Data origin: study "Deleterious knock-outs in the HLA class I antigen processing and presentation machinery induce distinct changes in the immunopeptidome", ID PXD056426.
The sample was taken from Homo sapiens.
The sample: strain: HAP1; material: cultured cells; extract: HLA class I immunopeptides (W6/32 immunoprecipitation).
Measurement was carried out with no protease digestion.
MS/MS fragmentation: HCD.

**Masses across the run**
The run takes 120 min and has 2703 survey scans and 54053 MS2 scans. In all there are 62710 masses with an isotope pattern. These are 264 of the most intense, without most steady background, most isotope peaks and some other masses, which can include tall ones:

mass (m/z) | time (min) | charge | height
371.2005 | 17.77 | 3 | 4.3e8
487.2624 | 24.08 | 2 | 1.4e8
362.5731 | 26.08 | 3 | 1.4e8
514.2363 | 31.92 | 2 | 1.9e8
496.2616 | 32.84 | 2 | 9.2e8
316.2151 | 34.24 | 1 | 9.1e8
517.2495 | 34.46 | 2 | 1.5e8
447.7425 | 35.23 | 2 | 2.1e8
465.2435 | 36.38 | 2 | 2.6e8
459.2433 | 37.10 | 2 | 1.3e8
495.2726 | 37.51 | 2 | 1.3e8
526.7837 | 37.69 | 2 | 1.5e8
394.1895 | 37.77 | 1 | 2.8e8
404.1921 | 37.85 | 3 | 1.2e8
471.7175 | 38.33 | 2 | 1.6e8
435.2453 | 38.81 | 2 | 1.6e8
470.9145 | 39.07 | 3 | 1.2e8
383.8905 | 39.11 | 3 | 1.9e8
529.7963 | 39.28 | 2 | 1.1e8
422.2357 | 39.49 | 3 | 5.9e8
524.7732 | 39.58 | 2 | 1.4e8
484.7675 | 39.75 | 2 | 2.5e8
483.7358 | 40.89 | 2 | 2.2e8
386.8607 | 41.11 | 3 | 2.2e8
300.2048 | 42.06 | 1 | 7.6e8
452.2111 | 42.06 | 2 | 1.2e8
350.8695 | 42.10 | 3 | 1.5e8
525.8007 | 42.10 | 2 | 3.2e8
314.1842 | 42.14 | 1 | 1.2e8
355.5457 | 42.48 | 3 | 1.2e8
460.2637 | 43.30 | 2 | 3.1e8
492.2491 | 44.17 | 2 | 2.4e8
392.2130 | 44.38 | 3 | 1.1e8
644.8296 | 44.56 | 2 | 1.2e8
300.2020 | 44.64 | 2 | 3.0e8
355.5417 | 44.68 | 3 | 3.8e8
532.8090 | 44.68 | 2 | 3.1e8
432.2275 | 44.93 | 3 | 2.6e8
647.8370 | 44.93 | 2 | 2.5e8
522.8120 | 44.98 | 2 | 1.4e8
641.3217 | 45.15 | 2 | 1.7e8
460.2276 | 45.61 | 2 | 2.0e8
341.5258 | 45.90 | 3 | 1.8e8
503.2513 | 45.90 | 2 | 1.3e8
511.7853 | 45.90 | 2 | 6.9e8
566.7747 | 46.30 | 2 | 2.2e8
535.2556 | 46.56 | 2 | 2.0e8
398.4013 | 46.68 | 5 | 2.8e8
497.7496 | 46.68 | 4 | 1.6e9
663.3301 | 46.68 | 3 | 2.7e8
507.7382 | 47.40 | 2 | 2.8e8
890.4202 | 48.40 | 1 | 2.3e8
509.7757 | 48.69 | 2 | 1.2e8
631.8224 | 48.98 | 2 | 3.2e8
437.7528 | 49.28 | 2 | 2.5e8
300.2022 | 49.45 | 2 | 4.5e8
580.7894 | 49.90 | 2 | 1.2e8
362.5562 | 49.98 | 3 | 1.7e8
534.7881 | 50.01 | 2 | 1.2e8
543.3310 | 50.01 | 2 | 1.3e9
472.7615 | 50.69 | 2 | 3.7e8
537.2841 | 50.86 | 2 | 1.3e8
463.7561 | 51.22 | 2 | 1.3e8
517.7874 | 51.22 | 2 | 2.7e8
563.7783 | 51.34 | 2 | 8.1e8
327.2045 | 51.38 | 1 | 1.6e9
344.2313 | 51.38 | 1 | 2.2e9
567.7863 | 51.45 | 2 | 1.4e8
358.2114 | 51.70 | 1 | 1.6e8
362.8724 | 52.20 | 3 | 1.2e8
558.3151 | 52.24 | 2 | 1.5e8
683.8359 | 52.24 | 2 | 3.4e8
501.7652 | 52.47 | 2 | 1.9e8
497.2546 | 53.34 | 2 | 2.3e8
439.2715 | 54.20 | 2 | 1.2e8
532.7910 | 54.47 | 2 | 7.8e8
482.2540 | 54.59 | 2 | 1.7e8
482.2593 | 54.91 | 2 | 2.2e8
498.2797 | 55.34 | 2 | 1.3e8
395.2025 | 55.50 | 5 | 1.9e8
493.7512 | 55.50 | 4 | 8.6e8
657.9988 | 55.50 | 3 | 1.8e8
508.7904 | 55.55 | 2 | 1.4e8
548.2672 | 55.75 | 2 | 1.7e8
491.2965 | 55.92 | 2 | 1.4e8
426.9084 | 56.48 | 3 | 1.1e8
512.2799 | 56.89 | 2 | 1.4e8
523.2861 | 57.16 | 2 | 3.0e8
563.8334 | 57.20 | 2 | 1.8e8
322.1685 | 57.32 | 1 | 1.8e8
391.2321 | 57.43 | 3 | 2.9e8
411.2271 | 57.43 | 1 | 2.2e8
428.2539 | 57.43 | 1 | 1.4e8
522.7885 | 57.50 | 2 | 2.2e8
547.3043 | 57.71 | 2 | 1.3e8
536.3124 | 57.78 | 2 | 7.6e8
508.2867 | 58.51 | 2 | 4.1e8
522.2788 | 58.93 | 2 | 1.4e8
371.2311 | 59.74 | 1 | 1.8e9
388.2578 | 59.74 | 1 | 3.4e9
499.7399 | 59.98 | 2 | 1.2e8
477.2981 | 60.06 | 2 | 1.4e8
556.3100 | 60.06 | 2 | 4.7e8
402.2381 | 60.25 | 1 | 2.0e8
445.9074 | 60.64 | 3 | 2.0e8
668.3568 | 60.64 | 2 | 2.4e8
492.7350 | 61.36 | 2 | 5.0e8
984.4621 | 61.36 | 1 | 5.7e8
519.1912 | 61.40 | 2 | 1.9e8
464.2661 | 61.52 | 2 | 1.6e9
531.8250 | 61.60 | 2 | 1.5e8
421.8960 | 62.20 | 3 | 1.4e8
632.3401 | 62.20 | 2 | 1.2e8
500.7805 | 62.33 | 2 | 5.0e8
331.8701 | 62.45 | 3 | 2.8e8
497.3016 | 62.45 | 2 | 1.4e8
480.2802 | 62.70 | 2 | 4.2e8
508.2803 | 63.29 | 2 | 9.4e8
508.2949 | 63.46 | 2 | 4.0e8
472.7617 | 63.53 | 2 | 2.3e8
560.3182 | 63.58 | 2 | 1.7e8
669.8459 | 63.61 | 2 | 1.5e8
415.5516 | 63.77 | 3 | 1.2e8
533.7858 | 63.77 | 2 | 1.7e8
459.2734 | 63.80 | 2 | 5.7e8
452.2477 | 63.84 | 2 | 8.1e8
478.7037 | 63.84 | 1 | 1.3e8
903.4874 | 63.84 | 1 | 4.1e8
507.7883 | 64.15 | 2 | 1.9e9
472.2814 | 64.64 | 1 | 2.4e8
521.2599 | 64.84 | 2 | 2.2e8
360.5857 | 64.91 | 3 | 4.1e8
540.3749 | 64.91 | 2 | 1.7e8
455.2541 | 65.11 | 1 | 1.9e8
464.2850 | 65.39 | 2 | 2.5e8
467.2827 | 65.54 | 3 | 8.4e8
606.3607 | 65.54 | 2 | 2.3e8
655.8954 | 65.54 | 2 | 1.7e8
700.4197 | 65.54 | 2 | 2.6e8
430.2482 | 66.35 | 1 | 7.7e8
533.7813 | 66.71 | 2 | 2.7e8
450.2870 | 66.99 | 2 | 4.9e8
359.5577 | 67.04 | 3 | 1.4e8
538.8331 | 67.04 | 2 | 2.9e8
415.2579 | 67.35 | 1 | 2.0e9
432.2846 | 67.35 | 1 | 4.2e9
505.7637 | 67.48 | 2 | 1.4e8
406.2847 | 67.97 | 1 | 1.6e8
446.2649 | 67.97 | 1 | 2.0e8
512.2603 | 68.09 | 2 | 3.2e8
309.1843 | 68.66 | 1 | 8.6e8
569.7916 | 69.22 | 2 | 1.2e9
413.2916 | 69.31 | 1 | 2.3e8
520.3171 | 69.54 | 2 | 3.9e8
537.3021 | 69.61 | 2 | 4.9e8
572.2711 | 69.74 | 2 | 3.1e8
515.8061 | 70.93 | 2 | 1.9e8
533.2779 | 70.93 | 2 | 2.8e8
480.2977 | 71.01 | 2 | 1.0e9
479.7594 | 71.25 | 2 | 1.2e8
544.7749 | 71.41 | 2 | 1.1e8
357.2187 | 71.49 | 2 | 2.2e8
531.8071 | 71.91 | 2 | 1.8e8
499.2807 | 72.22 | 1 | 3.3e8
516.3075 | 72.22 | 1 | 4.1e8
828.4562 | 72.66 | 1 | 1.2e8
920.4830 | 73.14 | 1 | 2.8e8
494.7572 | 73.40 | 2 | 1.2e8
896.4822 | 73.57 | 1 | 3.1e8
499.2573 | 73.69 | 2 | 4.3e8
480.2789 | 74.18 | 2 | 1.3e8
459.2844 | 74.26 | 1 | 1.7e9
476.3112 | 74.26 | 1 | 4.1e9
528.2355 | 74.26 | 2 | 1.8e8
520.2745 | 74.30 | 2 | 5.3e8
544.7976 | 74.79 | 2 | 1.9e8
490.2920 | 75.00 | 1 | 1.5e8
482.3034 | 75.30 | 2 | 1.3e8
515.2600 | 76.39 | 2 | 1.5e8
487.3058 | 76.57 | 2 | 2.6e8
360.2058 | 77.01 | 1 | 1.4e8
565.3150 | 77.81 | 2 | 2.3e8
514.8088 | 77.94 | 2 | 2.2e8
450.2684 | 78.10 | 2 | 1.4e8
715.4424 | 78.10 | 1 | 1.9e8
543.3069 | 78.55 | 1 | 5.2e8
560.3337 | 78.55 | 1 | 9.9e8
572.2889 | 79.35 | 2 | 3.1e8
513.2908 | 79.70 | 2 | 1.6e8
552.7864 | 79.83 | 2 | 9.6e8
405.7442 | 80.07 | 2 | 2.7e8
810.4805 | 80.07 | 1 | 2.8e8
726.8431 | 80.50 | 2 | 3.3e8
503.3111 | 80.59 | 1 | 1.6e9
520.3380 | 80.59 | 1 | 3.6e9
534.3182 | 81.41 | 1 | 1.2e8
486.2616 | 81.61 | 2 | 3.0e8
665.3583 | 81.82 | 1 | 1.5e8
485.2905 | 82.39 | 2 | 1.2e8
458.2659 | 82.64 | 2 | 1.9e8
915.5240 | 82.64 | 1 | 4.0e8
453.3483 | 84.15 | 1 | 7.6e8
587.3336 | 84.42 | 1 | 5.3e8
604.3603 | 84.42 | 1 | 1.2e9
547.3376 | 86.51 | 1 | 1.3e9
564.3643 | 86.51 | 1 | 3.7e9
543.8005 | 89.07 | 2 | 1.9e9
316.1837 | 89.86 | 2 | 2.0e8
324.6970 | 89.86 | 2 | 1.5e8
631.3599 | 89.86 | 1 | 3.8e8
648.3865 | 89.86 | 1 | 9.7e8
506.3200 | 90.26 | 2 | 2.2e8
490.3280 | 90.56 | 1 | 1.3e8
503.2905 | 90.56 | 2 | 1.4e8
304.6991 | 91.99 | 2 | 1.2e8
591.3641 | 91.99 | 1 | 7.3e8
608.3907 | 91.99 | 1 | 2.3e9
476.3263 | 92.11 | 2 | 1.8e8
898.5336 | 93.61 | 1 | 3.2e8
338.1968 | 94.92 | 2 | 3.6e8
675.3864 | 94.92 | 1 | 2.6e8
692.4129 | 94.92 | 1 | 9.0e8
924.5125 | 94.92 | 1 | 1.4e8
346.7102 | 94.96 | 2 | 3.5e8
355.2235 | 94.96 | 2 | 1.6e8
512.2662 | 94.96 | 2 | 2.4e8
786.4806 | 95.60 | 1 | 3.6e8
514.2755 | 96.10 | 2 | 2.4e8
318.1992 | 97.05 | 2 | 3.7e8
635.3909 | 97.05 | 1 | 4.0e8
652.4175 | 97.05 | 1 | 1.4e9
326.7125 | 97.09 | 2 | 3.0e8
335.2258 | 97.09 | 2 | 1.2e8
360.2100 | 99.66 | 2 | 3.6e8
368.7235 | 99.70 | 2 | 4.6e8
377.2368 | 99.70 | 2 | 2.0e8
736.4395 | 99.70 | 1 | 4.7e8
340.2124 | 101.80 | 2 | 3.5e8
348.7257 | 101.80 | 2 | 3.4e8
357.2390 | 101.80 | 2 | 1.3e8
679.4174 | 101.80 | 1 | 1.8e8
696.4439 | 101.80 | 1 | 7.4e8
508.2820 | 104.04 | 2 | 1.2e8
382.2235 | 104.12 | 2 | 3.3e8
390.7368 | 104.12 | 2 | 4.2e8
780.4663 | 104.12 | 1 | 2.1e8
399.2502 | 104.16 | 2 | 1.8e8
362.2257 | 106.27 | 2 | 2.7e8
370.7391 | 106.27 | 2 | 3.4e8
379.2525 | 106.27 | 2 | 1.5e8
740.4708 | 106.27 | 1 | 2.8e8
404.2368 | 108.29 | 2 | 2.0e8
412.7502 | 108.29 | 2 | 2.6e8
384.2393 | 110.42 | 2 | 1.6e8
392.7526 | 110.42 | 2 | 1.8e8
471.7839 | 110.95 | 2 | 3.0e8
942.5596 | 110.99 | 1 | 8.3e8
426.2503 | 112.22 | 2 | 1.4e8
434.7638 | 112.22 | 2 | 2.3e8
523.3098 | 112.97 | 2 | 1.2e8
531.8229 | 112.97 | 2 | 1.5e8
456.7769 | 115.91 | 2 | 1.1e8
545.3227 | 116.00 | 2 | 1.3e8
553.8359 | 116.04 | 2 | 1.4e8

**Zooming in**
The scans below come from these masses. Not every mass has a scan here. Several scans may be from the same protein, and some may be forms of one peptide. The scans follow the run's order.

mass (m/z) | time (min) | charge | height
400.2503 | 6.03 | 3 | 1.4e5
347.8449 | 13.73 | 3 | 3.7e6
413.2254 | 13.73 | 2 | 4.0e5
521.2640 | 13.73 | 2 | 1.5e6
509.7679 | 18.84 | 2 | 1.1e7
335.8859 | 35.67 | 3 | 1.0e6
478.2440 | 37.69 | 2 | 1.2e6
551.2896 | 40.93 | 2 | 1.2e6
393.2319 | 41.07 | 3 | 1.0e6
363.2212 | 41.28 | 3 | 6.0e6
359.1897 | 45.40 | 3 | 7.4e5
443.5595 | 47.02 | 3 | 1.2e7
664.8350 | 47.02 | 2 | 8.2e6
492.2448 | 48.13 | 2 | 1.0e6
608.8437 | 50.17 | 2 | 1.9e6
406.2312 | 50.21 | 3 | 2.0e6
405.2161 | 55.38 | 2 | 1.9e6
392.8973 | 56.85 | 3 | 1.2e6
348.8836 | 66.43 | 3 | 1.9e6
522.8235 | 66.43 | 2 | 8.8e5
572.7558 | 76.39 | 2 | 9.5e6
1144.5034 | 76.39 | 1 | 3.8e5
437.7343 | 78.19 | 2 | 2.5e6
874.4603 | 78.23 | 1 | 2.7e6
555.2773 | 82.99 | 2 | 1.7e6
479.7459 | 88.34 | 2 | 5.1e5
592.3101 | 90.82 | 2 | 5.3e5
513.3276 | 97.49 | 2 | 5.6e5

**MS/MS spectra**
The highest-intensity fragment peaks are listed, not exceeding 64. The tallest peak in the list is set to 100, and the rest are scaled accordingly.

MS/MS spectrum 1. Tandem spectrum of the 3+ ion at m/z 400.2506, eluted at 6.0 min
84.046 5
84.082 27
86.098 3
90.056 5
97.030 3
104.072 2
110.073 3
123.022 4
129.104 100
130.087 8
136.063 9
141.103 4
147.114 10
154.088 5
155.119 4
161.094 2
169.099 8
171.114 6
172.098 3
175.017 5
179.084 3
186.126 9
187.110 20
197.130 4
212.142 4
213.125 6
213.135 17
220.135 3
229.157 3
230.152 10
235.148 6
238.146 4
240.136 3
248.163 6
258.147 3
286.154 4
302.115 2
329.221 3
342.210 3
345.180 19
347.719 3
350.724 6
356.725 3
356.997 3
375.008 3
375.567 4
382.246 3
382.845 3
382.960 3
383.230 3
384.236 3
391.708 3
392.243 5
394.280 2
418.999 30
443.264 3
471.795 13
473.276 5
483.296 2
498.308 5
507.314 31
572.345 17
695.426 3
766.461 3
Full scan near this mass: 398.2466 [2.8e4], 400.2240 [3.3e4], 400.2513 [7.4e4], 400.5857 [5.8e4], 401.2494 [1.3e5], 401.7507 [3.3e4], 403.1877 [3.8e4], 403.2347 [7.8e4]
Suggested sequence: no reliable match

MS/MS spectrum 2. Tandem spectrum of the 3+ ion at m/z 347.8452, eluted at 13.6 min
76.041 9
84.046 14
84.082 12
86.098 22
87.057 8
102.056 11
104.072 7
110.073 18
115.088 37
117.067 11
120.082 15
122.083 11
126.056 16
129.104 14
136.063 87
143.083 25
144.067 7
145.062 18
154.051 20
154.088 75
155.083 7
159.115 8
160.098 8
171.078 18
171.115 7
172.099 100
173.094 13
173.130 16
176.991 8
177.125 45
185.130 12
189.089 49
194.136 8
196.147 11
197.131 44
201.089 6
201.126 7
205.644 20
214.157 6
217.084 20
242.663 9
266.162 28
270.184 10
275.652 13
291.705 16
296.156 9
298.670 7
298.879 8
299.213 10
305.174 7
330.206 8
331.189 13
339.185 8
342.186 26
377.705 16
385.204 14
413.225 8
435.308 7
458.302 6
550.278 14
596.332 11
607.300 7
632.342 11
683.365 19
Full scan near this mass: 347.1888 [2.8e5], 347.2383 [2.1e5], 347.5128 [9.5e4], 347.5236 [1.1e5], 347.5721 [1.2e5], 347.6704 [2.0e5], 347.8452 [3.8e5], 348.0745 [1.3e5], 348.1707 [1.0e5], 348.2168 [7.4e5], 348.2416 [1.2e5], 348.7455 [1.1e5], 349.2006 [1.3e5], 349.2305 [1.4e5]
Suggested sequence: SEAASGNHRL (fairly high, 90%)
Protein: Uveal autoantigen with coiled-coil domains and ankyrin repeats (UACA, Q9BZF9)
What each peak is: 189.089: a2, 342.186: y6²⁺, 86.098: imm. L/I, 217.084: b2, 683.365: y6, 110.073: imm. H, 377.705: y7²⁺, 84.046: imm. E-H2O, 102.056: imm. E, 596.332: y5, 87.057: imm. N, 413.225: y8²⁺, 298.670: y5²⁺

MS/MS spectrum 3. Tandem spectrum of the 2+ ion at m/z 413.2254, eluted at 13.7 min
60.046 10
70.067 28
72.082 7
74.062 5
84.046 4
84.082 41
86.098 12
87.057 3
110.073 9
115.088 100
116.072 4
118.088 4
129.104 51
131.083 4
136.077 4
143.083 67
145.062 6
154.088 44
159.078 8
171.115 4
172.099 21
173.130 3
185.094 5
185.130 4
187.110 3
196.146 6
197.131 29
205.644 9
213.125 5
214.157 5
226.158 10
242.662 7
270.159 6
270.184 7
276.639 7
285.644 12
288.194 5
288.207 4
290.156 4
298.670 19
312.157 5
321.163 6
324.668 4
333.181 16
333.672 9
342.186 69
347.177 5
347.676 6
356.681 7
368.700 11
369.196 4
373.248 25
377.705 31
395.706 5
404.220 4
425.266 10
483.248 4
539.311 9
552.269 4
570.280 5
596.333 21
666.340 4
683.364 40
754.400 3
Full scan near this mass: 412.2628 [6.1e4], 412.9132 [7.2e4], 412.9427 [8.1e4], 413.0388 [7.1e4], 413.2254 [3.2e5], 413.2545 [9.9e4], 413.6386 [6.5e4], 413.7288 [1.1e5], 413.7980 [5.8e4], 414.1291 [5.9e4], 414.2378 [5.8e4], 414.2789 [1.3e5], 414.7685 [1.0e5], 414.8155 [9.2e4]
Against scan 2, the neutral mass is about 216.08 Da lighter. Recurring here: that scan's y5, y5²⁺, y6, y6²⁺ and y7²⁺.
Suggested sequence: AASGNHRL (high, 99%)
Protein: Uveal autoantigen with coiled-coil domains and ankyrin repeats (UACA, Q9BZF9)
What each peak is: 115.088: a2, 342.186: y6²⁺, 143.083: b2, 683.364: y6, 377.705: y7²⁺, 596.333: y5, 298.670: y5²⁺, 333.181: y6-H2O²⁺, 86.098: imm. L/I, 368.700: y7-H2O²⁺, 425.266: y3, 60.046: imm. S, 333.672: y6-NH3²⁺, 110.073: imm. H, 539.311: y4, 159.078: internal-AS, 145.062: internal-SG, 347.676: b7²⁺, 270.159: y4²⁺, 404.220: parent-H2O²⁺, 369.196: y7-NH3²⁺, 288.207: y2, 666.340: y6-NH3, 131.083: internal-AS-CO, 290.156: y5-NH3²⁺, 87.057: imm. N, 754.400: y7

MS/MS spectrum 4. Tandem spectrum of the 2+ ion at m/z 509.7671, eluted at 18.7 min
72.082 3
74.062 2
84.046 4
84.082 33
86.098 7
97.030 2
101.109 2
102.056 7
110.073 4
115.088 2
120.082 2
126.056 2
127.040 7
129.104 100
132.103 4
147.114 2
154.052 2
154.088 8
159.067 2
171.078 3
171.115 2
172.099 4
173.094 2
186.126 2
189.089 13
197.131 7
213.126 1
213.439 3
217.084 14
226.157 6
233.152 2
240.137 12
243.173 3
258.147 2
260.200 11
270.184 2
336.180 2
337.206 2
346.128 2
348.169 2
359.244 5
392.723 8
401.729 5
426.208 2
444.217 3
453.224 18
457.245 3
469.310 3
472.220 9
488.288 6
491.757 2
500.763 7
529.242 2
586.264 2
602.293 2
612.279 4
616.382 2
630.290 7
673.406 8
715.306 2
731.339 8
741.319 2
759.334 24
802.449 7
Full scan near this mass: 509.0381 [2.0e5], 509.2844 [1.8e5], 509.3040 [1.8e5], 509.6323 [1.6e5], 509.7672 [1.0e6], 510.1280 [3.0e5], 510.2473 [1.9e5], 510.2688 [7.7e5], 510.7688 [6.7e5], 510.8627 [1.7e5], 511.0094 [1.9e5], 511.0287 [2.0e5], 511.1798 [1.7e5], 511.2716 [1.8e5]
Suggested sequence: SEEGKEARL (high, 99%)
Protein: Protein PML (PML, P29590)
What each peak is: 84.082: imm. K-NH3, 217.084: b2, 189.089: a2, 673.406: y6, 392.723: y7-H2O²⁺, 86.098: imm. L/I, 102.056: imm. E, 802.449: y7, 500.763: parent-H2O²⁺, 488.288: y4, 359.244: y3, 401.729: y7²⁺, 84.046: imm. E-H2O, 132.103: y1, 457.245: y8-H2O²⁺, 444.217: b8²⁺, 337.206: y6²⁺, 101.109: imm. K, 616.382: y5, 346.128: b3

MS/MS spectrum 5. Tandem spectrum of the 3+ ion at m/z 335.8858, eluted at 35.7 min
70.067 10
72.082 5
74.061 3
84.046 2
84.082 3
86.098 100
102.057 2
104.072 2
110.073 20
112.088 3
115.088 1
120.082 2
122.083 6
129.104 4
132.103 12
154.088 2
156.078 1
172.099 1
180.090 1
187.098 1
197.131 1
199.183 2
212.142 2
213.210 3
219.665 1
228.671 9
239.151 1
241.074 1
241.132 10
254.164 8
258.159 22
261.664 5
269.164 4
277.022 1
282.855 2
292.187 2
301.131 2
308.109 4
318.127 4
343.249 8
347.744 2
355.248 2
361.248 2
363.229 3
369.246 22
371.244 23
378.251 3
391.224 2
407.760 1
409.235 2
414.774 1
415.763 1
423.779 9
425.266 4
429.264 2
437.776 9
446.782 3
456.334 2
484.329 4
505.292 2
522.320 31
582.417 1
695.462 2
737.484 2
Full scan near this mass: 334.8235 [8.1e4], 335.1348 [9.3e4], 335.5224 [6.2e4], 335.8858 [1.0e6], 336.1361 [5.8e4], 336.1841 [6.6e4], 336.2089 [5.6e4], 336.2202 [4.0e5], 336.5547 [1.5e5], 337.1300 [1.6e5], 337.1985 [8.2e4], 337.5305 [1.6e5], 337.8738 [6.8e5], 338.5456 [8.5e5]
Suggested sequence: TRIIPRHL (high, 99%)
Protein: Histone H2A type 1-D (H2AC7, P20671) (or a close relative)
What each peak is: 86.098: imm. L/I, 522.320: y4, 371.244: b3, 258.159: b2, 369.246: b6²⁺, 110.073: imm. H, 132.103: y1, 241.132: b2-NH3, 70.067: imm. P, 437.776: b7²⁺, 254.164: internal-PR, 343.249: a3, 261.664: y4²⁺, 484.329: b4, 269.164: y2, 425.266: y3, 74.061: a1, 112.088: imm. R-NH3, 391.224: internal-PRH, 737.484: b6, 456.334: a4, 429.264: b7-NH3²⁺, 505.292: y4-NH3

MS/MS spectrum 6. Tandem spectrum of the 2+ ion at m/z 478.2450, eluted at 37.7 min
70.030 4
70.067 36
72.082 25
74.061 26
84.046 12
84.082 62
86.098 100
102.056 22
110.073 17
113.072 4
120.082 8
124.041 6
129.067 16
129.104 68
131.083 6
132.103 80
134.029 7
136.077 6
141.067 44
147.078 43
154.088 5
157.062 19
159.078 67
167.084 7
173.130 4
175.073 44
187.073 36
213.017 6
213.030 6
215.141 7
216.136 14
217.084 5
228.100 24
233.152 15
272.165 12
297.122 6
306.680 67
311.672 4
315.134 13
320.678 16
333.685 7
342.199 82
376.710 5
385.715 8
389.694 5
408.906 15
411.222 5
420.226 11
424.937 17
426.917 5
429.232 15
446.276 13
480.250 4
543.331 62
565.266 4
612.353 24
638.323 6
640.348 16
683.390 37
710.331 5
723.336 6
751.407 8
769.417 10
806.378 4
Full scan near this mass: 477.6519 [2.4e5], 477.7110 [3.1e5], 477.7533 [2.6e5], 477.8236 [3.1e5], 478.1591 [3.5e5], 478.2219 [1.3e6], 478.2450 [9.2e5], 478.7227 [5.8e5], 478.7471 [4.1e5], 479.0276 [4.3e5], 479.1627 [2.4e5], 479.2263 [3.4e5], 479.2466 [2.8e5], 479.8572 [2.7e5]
Suggested sequence: GESKYTGTL (high, 99%)
Protein: Mitochondrial carnitine/acylcarnitine carrier protein (SLC25A20, O43772)
What each peak is: 86.098: imm. L/I, 132.103: y1, 159.078: a2, 84.082: imm. K-NH3, 187.073: b2, 74.061: imm. T, 102.056: imm. E, 233.152: y2, 272.165: y3-H2O, 84.046: imm. E-H2O, 769.417: y7, 751.407: y7-H2O, 215.141: y2-H2O, 723.336: b7, 136.077: imm. Y, 480.250: internal-SKYT, 806.378: b8-H2O, 565.266: b5

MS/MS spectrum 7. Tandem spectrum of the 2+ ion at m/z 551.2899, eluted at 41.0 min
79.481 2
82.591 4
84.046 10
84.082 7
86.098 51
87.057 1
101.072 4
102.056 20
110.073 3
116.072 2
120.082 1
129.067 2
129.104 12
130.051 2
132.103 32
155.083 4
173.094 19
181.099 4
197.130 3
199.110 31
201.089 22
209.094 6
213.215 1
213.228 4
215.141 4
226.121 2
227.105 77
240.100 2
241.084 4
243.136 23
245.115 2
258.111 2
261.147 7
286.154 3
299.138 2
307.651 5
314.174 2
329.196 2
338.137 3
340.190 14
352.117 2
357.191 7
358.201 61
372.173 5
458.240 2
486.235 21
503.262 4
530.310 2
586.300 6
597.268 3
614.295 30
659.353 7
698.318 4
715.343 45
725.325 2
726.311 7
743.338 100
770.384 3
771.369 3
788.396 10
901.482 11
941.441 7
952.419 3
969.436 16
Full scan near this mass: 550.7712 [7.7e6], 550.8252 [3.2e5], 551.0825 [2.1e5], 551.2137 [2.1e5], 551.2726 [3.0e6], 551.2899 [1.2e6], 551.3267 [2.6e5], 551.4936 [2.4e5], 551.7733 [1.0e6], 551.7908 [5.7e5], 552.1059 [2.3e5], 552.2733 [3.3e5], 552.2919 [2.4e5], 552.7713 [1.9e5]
Suggested sequence: AELEERQNL (fairly high, 90%)
Protein: ATPase family AAA domain-containing protein 5 (ATAD5, Q96QE3)
What each peak is: 86.098: imm. L/I, 132.103: y1, 201.089: b2, 102.056: imm. E, 173.094: a2, 901.482: y7, 788.396: y6, 84.046: imm. E-H2O, 659.353: y5, 101.072: imm. Q, 771.369: y6-NH3, 770.384: y6-H2O, 530.310: y4, 314.174: b3, 87.057: imm. N

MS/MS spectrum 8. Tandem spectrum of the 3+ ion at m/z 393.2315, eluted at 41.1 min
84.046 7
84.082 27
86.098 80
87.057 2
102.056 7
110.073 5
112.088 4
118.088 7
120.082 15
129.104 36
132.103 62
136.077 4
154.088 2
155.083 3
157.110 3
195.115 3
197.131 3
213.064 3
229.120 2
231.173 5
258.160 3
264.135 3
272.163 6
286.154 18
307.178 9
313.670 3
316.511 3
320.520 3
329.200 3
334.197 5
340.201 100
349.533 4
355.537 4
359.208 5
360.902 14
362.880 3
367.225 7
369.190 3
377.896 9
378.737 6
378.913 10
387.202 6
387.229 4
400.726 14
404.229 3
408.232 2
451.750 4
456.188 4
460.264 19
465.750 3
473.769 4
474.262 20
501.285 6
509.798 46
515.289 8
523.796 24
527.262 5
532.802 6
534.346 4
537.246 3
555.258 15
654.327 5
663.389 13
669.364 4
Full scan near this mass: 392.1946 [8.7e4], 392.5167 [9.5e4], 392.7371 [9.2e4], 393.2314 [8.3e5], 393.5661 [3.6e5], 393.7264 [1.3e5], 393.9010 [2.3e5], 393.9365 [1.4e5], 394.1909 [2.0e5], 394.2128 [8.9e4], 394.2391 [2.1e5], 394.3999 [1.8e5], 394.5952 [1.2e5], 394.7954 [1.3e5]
Suggested sequence: RETKERFVL (high, 99%)
Protein: Protocadherin Fat 4 (FAT4, Q6V0I7)
What each peak is: 86.098: imm. L/I, 132.103: y1, 84.082: imm. K-NH3, 523.796: b8²⁺, 474.262: b7²⁺, 286.154: b2, 120.082: imm. F, 400.726: b6²⁺, 663.389: y5, 102.056: imm. E, 84.046: imm. E-H2O, 387.202: b3, 359.208: a3, 231.173: y2, 387.229: parent-H2O³⁺, 112.088: imm. R-NH3, 534.346: y4, 313.670: b5-H2O²⁺, 465.750: b7-NH3²⁺, 369.190: b3-H2O

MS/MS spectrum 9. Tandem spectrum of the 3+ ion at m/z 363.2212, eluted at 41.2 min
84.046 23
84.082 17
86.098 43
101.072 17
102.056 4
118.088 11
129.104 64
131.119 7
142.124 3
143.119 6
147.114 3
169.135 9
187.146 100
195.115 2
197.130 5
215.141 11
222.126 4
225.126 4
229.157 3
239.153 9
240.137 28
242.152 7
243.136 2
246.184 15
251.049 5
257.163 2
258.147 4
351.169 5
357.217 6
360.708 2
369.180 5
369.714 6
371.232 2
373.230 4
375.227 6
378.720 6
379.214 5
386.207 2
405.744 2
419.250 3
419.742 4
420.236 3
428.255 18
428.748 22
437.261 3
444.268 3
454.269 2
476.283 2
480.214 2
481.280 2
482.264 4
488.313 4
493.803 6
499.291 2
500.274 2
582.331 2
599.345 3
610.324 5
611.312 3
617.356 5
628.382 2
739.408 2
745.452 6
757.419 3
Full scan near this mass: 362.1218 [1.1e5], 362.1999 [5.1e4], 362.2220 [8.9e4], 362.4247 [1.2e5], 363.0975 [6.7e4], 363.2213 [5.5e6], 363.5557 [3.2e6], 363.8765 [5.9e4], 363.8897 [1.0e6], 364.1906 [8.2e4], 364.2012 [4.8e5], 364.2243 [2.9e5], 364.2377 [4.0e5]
Suggested sequence: TLQKEIEKV (high, 99%)
Protein: Uveal autoantigen with coiled-coil domains and ankyrin repeats (UACA, Q9BZF9)
What each peak is: 187.146: a2, 86.098: imm. L/I, 240.137: internal-KE-H2O, 84.046: imm. E-H2O, 428.748: y7-NH3²⁺, 428.255: y7-H2O²⁺, 101.072: imm. Q, 84.082: imm. K-NH3, 246.184: y2, 215.141: b2, 118.088: y1, 242.152: internal-LQ, 745.452: y6, 357.217: b6²⁺, 375.227: y3, 493.803: y8²⁺, 617.356: y5, 197.130: b2-H2O, 102.056: imm. E, 225.126: internal-EI-H2O, 258.147: internal-KE, 488.313: y4, 373.230: y6²⁺, 437.261: y7²⁺, 599.345: y5-H2O, 229.157: y2-NH3, 454.269: b4-NH3, 499.291: internal-LQKE, 500.274: internal-KEIE, 386.207: internal-QKE, 371.232: internal-KEI, 257.163: internal-QK, 582.331: b5-H2O, 243.136: internal-EI

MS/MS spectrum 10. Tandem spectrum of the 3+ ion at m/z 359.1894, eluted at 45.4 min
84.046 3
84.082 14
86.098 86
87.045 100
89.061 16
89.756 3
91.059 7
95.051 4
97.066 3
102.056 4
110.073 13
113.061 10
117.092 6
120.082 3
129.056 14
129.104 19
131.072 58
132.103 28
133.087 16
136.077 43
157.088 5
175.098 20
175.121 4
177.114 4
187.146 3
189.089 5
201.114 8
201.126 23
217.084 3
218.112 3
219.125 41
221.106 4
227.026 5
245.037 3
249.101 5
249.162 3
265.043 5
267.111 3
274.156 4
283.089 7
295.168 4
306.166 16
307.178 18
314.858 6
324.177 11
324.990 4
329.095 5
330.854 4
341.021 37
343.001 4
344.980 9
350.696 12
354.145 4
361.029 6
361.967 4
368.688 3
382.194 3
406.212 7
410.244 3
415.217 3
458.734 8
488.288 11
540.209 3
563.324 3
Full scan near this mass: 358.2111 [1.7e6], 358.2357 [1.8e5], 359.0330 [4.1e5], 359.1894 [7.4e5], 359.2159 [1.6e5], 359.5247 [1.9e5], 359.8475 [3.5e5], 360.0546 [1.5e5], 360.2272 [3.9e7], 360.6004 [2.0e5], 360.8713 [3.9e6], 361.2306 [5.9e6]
Suggested sequence: SEHGEKLYL (high, 99%)
Protein: Cytoplasmic protein NCK2 (NCK2, O43639)
What each peak is: 86.098: imm. L/I, 136.077: imm. Y, 132.103: y1, 84.082: imm. K-NH3, 110.073: imm. H, 189.089: a2, 102.056: imm. E, 354.145: b3, 295.168: y2, 84.046: imm. E-H2O, 540.209: b5, 382.194: b7-H2O²⁺, 217.084: b2

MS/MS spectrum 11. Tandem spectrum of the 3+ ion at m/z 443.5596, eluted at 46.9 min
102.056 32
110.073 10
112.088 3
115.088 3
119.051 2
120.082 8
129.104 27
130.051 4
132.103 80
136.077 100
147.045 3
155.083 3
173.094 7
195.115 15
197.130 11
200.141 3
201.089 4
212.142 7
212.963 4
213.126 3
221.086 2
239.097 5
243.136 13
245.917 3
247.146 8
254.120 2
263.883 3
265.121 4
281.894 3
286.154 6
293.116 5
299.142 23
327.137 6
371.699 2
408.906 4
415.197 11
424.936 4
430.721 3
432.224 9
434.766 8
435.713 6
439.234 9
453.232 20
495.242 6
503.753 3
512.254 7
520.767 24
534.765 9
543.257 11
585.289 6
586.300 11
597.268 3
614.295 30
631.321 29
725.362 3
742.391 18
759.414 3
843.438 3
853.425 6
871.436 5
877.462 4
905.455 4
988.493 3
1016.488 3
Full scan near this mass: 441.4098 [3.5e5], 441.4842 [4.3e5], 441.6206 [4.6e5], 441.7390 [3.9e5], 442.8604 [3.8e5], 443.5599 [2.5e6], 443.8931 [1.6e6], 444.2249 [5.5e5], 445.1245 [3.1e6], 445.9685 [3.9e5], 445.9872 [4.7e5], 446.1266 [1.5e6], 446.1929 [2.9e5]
Suggested sequence: REEQAKYYEL (high, 99%)
Protein: Transcription factor 7-like 1 (TCF7L1, Q9HCS4) (or a close relative)
What each peak is: 136.077: imm. Y, 132.103: y1, 102.056: imm. E, 614.295: b5, 299.142: internal-YY-CO, 453.232: b7²⁺, 742.391: b6, 243.136: y2-H2O, 586.300: a5, 415.197: b3, 543.257: b4, 534.765: b8²⁺, 327.137: internal-YY, 286.154: b2, 293.116: internal-YE, 905.455: b7, 265.121: internal-YE-CO, 877.462: a7, 725.362: b6-NH3, 597.268: b5-NH3, 112.088: imm. R-NH3, 200.141: internal-AK, 371.699: b6²⁺

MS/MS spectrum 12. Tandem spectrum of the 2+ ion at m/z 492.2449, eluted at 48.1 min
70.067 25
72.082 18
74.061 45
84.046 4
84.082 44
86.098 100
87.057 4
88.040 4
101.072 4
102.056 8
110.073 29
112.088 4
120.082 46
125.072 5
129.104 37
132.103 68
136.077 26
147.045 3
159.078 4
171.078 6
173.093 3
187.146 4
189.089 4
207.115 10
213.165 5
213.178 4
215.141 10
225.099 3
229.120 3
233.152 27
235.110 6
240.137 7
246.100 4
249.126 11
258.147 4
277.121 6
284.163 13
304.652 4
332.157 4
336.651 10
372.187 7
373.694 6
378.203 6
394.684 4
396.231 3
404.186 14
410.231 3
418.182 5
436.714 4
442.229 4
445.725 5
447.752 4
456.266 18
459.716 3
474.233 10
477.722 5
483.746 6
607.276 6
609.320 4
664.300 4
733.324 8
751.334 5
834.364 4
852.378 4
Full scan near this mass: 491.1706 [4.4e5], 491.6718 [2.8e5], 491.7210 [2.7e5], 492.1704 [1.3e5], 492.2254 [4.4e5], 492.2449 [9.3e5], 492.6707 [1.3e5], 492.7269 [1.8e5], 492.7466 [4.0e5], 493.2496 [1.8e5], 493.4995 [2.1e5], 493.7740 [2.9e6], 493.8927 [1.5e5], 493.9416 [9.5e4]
Suggested sequence: TLNYDGSTI (low, 60%) or YEISNGSTI (very low, 35%)
More than one peptide fits the precursor and some of the fragments.
Protein: Cell adhesion molecule DSCAM (DSCAM, O60469), if the peptide is right
What each peak is (top candidate): 86.098: imm. L/I, 132.103: y1, 74.061: a1, 233.152: y2, 136.077: imm. Y, 215.141: b2, 733.324: b7-H2O, 171.078: internal-ST-H2O, 607.276: b5, 751.334: b7, 189.089: internal-ST, 664.300: b6, 187.146: a2, 834.364: b8-H2O, 88.040: imm. D, 852.378: b8, 87.057: imm. N

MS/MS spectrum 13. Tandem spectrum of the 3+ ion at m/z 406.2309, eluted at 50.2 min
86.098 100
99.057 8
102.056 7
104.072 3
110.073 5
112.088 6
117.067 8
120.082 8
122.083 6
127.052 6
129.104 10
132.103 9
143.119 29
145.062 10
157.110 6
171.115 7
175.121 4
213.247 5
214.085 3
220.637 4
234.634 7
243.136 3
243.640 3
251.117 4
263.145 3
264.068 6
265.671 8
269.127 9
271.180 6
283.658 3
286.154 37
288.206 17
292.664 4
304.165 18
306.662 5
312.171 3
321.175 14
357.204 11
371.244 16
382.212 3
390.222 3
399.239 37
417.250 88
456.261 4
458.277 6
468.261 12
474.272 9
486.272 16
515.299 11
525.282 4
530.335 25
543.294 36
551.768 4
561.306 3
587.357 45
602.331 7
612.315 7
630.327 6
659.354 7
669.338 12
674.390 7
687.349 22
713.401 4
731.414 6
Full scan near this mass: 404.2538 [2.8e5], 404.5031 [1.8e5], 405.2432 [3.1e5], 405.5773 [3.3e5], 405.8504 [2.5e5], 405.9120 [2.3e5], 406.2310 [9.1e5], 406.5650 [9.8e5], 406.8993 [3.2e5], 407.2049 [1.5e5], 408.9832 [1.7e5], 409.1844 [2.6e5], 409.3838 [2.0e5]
Suggested sequence: RELSGSGLERL (high, 99%)
Protein: Conserved oligomeric Golgi complex subunit 8 (COG8, Q96MW5)
What each peak is: 86.098: imm. L/I, 417.250: y3, 587.357: y5, 286.154: b2, 399.239: b3, 543.294: b5, 143.119: internal-GL-CO, 530.335: y4, 687.349: b7, 288.206: y2, 486.272: b4, 371.244: a3, 468.261: b4-H2O, 669.338: b7-H2O, 357.204: y7-H2O²⁺, 515.299: a5, 145.062: internal-SG, 269.127: b2-NH3, 132.103: y1, 265.671: y4²⁺, 117.067: internal-SG-CO, 171.115: internal-GL, 234.634: b4-H2O²⁺, 612.315: b6-H2O, 102.056: imm. E, 602.331: a6, 659.354: a7, 674.390: y6, 271.180: y2-NH3, 127.052: internal-SG-H2O, 731.414: y7, 458.277: a4, 630.327: b6, 112.088: imm. R-NH3, 306.662: b6-H2O²⁺, 713.401: y7-H2O, 456.261: internal-GLER, 525.282: b5-H2O, 243.640: b4²⁺, 382.212: b3-NH3, 243.136: internal-EL, 263.145: b5-H2O²⁺

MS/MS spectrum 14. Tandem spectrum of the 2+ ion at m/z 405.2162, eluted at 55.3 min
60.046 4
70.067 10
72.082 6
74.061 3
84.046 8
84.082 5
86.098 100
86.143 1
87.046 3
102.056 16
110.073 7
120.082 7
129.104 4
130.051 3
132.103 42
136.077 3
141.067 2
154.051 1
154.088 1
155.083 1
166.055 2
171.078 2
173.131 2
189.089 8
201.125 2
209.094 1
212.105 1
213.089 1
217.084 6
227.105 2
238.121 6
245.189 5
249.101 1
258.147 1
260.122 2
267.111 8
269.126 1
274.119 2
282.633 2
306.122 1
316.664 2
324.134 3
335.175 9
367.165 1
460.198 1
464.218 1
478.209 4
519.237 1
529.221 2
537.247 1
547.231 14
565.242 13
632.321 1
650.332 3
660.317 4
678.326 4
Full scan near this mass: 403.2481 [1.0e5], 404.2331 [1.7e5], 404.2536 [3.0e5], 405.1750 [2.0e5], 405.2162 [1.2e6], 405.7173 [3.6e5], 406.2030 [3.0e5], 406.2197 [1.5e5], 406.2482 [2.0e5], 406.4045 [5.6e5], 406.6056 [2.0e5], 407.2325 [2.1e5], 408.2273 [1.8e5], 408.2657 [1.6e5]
Suggested sequence: HEGPGSLL (fairly high, 90%)
Protein: Insulin-degrading enzyme (IDE, P14735)
What each peak is: 86.098: imm. L/I, 132.103: y1, 102.056: imm. E, 547.231: b6-H2O, 565.242: b6, 70.067: imm. P, 267.111: b2, 84.046: imm. E-H2O, 110.073: imm. H, 245.189: y2, 60.046: imm. S, 678.326: b7, 660.317: b7-H2O, 478.209: b5, 650.332: a7, 324.134: b3, 274.119: b6-H2O²⁺, 201.125: internal-SL, 173.131: internal-SL-CO, 537.247: a6, 306.122: b3-H2O, 460.198: b5-H2O, 212.105: internal-GPG, 249.101: b2-H2O, 155.083: internal-GP, 258.147: internal-GSL

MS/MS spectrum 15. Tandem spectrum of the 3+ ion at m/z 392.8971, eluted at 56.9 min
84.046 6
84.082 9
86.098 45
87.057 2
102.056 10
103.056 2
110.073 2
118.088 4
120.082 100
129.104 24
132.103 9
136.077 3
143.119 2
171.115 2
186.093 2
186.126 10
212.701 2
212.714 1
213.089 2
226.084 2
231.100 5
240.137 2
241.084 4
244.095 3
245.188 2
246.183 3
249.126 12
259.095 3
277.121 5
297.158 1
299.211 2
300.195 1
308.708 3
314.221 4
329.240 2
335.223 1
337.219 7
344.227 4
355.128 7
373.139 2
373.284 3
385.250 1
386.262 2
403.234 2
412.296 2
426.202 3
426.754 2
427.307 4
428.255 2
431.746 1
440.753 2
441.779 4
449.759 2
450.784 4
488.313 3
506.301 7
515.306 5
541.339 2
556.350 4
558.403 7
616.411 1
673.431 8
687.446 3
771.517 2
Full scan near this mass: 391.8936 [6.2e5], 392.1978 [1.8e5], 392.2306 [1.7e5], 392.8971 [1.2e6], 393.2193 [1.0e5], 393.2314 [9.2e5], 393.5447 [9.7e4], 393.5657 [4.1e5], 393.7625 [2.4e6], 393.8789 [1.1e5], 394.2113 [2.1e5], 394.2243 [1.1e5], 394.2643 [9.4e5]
Suggested sequence: FEENVGKKLL (high, 99%)
Protein: Metal transporter CNNM1 (CNNM1, Q9NRU3)
What each peak is: 120.082: imm. F, 86.098: imm. L/I, 249.126: a2, 186.126: internal-GK, 102.056: imm. E, 132.103: y1, 84.082: imm. K-NH3, 558.403: y5, 506.301: y9-H2O²⁺, 355.128: internal-EEN-H2O, 84.046: imm. E-H2O, 277.121: b2, 515.306: y9²⁺, 231.100: internal-EE-CO, 427.307: internal-GKKL, 441.779: y8-H2O²⁺, 241.084: internal-EE-H2O, 450.784: y8²⁺, 314.221: internal-GKK, 373.284: y3, 259.095: internal-EE, 244.095: internal-EN, 373.139: internal-EEN, 87.057: imm. N, 245.188: y2, 386.262: y7²⁺, 226.084: internal-EN-H2O, 329.240: y6²⁺, 771.517: y7

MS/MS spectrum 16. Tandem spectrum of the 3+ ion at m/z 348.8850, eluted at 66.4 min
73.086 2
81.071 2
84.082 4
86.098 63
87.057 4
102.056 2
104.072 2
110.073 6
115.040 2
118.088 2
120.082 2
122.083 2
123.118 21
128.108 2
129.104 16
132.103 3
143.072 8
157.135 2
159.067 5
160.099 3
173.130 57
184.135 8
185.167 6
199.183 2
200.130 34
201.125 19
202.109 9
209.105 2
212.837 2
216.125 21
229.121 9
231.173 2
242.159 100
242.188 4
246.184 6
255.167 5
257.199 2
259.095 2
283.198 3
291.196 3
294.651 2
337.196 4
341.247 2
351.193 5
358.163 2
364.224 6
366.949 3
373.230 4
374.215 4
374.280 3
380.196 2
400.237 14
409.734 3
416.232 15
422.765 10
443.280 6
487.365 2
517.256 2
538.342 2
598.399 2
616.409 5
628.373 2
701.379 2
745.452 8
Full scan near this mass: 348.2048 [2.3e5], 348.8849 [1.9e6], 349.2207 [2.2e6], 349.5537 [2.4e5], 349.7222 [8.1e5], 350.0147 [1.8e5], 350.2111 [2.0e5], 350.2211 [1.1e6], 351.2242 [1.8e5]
Suggested sequence: SLVEELKKV (high, 99%)
Protein: Kinectin (KTN1, Q86UP2)
What each peak is: 86.098: imm. L/I, 173.130: a2, 201.125: b2, 400.237: b7²⁺, 422.765: y7²⁺, 745.452: y6, 364.224: y6-H2O²⁺, 246.184: y2, 616.409: y5, 373.230: y6²⁺, 84.082: imm. K-NH3, 374.280: y3, 102.056: imm. E, 487.365: y4, 118.088: y1, 358.163: internal-VEE, 598.399: y5-H2O

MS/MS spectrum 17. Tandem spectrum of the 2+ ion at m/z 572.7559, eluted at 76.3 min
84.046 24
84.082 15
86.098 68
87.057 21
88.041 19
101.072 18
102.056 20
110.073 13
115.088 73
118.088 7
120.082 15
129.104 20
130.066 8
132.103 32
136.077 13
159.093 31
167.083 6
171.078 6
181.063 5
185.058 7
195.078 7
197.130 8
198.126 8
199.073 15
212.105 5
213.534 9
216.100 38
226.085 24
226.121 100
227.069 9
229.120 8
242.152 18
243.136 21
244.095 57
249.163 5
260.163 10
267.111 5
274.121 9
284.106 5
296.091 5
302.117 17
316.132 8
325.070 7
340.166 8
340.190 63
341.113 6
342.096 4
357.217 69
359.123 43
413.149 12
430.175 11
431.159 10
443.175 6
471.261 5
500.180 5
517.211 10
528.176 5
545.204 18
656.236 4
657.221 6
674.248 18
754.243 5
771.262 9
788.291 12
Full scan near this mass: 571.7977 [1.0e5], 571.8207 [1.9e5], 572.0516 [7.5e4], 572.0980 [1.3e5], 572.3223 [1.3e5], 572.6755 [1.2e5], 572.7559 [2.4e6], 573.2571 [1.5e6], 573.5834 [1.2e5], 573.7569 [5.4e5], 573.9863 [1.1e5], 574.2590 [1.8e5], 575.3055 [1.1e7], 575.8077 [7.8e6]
Suggested sequence: NEDWENPQL (high, 99%)
Protein: G2/mitotic-specific cyclin-B2 (CCNB2, O95067)
What each peak is: 226.121: internal-PQ, 357.217: y3, 86.098: imm. L/I, 340.190: y3-NH3, 244.095: b2, 359.123: b3, 216.100: a2, 132.103: y1, 159.093: imm. W, 84.046: imm. E-H2O, 226.085: b2-H2O, 87.057: a1, 243.136: y2-NH3, 102.056: imm. E, 88.041: imm. D, 545.204: b4, 674.248: b5, 242.152: y2-H2O, 101.072: imm. Q, 302.117: internal-DW, 788.291: b6, 413.149: internal-EDW-H2O, 430.175: internal-WEN, 431.159: internal-EDW, 517.211: a4, 260.163: y2, 274.121: internal-DW-CO, 771.262: b6-NH3, 227.069: b2-NH3, 198.126: internal-PQ-CO, 340.166: internal-NPQ, 316.132: internal-WE, 341.113: b3-H2O, 657.221: b5-NH3, 212.105: internal-NP, 471.261: y4, 528.176: b4-NH3, 342.096: b3-NH3, 656.236: b5-H2O

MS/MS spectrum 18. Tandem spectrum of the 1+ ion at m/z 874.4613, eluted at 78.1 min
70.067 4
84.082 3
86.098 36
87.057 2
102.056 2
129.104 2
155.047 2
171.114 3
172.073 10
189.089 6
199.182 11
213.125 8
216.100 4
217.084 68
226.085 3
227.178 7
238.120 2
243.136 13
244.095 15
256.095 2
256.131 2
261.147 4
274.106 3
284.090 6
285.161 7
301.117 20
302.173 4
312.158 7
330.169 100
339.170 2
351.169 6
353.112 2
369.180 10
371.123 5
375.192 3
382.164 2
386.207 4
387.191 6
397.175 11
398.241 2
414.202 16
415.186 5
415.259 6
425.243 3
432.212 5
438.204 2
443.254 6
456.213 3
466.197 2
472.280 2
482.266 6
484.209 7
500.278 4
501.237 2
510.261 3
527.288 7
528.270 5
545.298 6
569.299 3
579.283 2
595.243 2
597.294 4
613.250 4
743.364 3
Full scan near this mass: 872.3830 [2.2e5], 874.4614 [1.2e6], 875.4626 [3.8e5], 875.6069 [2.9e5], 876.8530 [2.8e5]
Suggested sequence: SELIGNEL (high, 98%)
Protein: ATPase family AAA domain-containing protein 5 (ATAD5, Q96QE3)
What each peak is: 330.169: b3, 217.084: b2, 86.098: imm. L/I, 301.117: internal-GNE, 414.202: y4-H2O, 244.095: internal-NE, 243.136: y2-H2O, 199.182: internal-LI-CO, 172.073: internal-GN, 285.161: internal-IGN, 527.288: y5-H2O, 227.178: internal-LI, 482.266: b5-H2O, 545.298: y5, 443.254: b4, 189.089: a2, 415.259: a4, 415.186: y4-NH3, 432.212: y4, 528.270: y5-NH3, 302.173: a3, 597.294: b6-NH3, 261.147: y2, 500.278: b5, 216.100: internal-NE-CO, 375.192: y3, 171.114: internal-IG, 226.085: internal-NE-H2O, 743.364: b7, 425.243: b4-H2O, 87.057: imm. N, 398.241: internal-LIGN, 102.056: imm. E, 472.280: a5

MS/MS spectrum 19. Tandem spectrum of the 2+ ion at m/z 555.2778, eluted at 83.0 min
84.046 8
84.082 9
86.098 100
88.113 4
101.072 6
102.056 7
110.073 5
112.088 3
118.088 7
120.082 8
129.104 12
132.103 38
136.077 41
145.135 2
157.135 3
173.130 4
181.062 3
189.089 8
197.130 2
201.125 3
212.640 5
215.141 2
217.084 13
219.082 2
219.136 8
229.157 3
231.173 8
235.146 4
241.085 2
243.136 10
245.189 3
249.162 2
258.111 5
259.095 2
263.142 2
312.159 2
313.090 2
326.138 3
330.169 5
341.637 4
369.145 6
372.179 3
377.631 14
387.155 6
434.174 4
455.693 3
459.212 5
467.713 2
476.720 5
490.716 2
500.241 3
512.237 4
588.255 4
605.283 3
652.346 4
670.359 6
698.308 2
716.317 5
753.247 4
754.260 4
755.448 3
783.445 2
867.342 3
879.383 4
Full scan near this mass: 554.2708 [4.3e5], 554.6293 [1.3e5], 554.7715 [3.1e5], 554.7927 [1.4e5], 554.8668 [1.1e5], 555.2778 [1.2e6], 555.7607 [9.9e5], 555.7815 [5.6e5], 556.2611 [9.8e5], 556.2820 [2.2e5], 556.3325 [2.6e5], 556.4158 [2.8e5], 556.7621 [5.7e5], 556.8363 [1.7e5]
Suggested sequence: SEIEEQYVL (high, 99%)
Protein: Zinc finger protein 518A (ZNF518A, Q6AHZ1)
What each peak is: 86.098: imm. L/I, 136.077: imm. Y, 132.103: y1, 217.084: b2, 243.136: internal-EI, 84.046: imm. E-H2O, 231.173: y2, 189.089: a2, 102.056: imm. E, 101.072: imm. Q, 387.155: internal-EEQ, 369.145: internal-EEQ-H2O, 330.169: b3, 459.212: b4, 716.317: b6, 258.111: internal-EQ, 235.146: internal-YV-CO, 588.255: b5, 879.383: b7, 372.179: internal-EIE, 500.241: internal-IEEQ, 698.308: b6-H2O, 241.085: internal-EE-H2O, 215.141: internal-EI-CO, 259.095: internal-EE, 312.159: b3-H2O, 263.142: internal-YV

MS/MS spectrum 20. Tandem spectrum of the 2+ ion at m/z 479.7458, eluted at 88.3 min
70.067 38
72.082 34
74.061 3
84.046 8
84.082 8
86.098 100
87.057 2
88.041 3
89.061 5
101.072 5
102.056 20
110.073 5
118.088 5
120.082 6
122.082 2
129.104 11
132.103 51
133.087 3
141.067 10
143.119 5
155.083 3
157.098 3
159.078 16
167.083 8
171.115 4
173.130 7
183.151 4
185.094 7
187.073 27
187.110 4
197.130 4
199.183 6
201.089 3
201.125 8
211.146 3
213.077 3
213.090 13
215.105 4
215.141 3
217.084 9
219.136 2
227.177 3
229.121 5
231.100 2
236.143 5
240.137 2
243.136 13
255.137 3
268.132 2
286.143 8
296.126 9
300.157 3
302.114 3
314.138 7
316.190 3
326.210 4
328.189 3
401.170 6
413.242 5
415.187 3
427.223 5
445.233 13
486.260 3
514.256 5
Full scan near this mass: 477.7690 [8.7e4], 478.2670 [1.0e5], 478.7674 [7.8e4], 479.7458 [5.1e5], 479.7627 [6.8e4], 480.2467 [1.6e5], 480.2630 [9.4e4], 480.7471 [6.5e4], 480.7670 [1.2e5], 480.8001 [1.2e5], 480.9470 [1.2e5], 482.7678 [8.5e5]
Suggested sequence: GEVDLPSEL (high, 99%)
Protein: Triple functional domain protein (TRIO, O75962)
What each peak is: 86.098: imm. L/I, 132.103: y1, 70.067: imm. P, 72.082: imm. V, 187.073: b2, 102.056: imm. E, 159.078: a2, 243.136: y2-H2O, 445.233: y4, 296.126: internal-PSE-H2O, 217.084: internal-SE, 167.083: internal-PS-H2O, 84.046: imm. E-H2O, 286.143: b3, 201.125: internal-EV-CO, 185.094: internal-PS, 314.138: internal-PSE, 401.170: b4, 514.256: b5, 229.121: internal-EV, 427.223: y4-H2O, 183.151: internal-LP-CO, 187.110: internal-VD-CO, 215.105: internal-VD, 328.189: internal-VDL, 486.260: a5, 157.098: internal-PS-CO, 88.041: imm. D, 211.146: internal-LP, 268.132: b3-H2O

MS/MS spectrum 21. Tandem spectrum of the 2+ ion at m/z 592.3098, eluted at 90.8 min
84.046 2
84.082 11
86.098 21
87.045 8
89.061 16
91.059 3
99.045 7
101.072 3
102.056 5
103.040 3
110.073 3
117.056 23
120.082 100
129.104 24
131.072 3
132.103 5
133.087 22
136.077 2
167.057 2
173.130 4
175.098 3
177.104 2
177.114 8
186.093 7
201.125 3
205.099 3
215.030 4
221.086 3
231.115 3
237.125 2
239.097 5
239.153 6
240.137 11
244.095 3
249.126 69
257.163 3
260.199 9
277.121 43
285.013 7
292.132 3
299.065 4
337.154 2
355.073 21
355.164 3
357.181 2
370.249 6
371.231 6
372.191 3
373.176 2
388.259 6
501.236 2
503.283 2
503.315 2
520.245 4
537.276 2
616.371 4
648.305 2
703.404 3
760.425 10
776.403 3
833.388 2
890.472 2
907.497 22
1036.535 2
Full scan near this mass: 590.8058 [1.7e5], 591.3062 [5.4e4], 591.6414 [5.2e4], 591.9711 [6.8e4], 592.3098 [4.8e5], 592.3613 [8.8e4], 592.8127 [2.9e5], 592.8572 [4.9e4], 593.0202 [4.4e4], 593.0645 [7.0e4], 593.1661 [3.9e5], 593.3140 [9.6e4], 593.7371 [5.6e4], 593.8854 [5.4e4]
Suggested sequence: FEFGSLDQKL (high, 99%)
Protein: Pumilio homolog 2 (PUM2, Q8TB72)
What each peak is: 120.082: imm. F, 249.126: a2, 277.121: b2, 907.497: y8, 86.098: imm. L/I, 84.082: imm. K-NH3, 760.425: y7, 260.199: y2, 371.231: y3-NH3, 370.249: y3-H2O, 388.259: y3, 132.103: y1, 102.056: imm. E, 173.130: internal-SL-CO, 616.371: y5, 244.095: internal-DQ, 257.163: internal-QK, 205.099: internal-FG, 101.072: imm. Q, 372.191: internal-DQK, 703.404: y6, 292.132: internal-FGS, 201.125: internal-SL, 503.283: y4, 177.104: internal-FG-CO, 1036.535: y9, 373.176: internal-GSLD, 84.046: imm. E-H2O, 890.472: y8-NH3, 357.181: internal-LDQ

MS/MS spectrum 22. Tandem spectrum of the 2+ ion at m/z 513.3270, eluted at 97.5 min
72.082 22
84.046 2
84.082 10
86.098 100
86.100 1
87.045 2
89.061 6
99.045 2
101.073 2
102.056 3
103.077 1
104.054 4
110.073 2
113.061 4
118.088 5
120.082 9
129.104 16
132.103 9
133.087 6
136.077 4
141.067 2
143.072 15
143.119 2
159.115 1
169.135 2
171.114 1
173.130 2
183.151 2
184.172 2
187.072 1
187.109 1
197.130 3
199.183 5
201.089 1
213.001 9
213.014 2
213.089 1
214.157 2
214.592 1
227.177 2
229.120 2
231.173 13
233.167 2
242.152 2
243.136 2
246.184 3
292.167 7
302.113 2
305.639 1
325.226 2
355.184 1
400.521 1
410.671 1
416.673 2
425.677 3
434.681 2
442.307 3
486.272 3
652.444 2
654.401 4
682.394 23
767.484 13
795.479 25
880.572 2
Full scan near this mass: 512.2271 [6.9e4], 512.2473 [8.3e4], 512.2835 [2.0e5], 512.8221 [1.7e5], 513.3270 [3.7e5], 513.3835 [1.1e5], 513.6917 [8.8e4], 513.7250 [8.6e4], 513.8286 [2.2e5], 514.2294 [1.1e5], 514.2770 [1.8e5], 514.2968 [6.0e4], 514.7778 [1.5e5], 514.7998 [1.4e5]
Suggested sequence: RESLPVIIV (high, 99%)
Protein: Protocadherin Fat 4 (FAT4, Q6V0I7)
What each peak is: 86.098: imm. L/I, 795.479: b7, 682.394: b6, 72.082: imm. V, 767.484: a7, 231.173: y2, 292.167: b5²⁺, 118.088: y1, 199.183: internal-II-CO, 654.401: a6, 102.056: imm. E, 486.272: b4, 197.130: internal-PV, 227.177: internal-II, 169.135: internal-PV-CO, 84.046: imm. E-H2O

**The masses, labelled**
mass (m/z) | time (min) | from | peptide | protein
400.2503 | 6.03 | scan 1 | unknown | -
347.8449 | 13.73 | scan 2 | SEAASGNHRL | UACA
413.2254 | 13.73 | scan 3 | AASGNHRL | UACA
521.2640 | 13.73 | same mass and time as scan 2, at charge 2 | SEAASGNHRL | UACA
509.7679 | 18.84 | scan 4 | SEEGKEARL | PML
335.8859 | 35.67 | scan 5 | TRIIPRHL | H2AC7 (or a close relative)
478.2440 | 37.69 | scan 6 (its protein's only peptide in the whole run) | GESKYTGTL | SLC25A20 (rests on one peptide)
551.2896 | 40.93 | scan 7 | AELEERQNL | ATAD5
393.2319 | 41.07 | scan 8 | RETKERFVL | FAT4
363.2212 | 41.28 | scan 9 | TLQKEIEKV | UACA
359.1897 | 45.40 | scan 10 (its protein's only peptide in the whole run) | SEHGEKLYL | NCK2 (rests on one peptide)
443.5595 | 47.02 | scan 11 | REEQAKYYEL | TCF7L1 (or a close relative)
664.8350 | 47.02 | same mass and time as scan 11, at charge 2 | REEQAKYYEL | TCF7L1 (or a close relative)
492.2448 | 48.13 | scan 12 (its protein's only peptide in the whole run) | TLNYDGSTI (uncertain) | DSCAM, if the peptide is right (rests on one peptide)
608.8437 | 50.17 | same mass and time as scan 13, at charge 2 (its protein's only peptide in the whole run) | RELSGSGLERL | COG8 (rests on one peptide)
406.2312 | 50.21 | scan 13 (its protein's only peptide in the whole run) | RELSGSGLERL | COG8 (rests on one peptide)
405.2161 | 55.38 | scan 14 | HEGPGSLL | IDE
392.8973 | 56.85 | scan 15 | FEENVGKKLL | CNNM1
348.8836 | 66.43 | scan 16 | SLVEELKKV | KTN1
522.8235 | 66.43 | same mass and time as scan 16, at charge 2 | SLVEELKKV | KTN1
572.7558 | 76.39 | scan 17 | NEDWENPQL | CCNB2
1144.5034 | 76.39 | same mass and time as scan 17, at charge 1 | NEDWENPQL | CCNB2
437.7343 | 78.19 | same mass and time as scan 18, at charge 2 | SELIGNEL | ATAD5
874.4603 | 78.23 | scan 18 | SELIGNEL | ATAD5
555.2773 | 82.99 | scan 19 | SEIEEQYVL | ZNF518A
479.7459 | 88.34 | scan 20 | GEVDLPSEL | TRIO
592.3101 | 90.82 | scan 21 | FEFGSLDQKL | PUM2
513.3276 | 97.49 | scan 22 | RESLPVIIV | FAT4

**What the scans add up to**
- Scans 2, 3 and 9: 3 peptides of Uveal autoantigen with coiled-coil domains and ankyrin repeats (UACA, Q9BZF9). These scans cover residues 529-538 and 714-722 of its 1416 residues.
- Scans 7 and 18: 2 peptides of ATPase family AAA domain-containing protein 5 (ATAD5, Q96QE3). These scans cover residues 1064-1071 and 1087-1095 of its 1844 residues.
- Scans 8 and 22: 2 peptides of Protocadherin Fat 4 (FAT4, Q6V0I7). These scans cover residues 2324-2332 and 3830-3838 of its 4981 residues.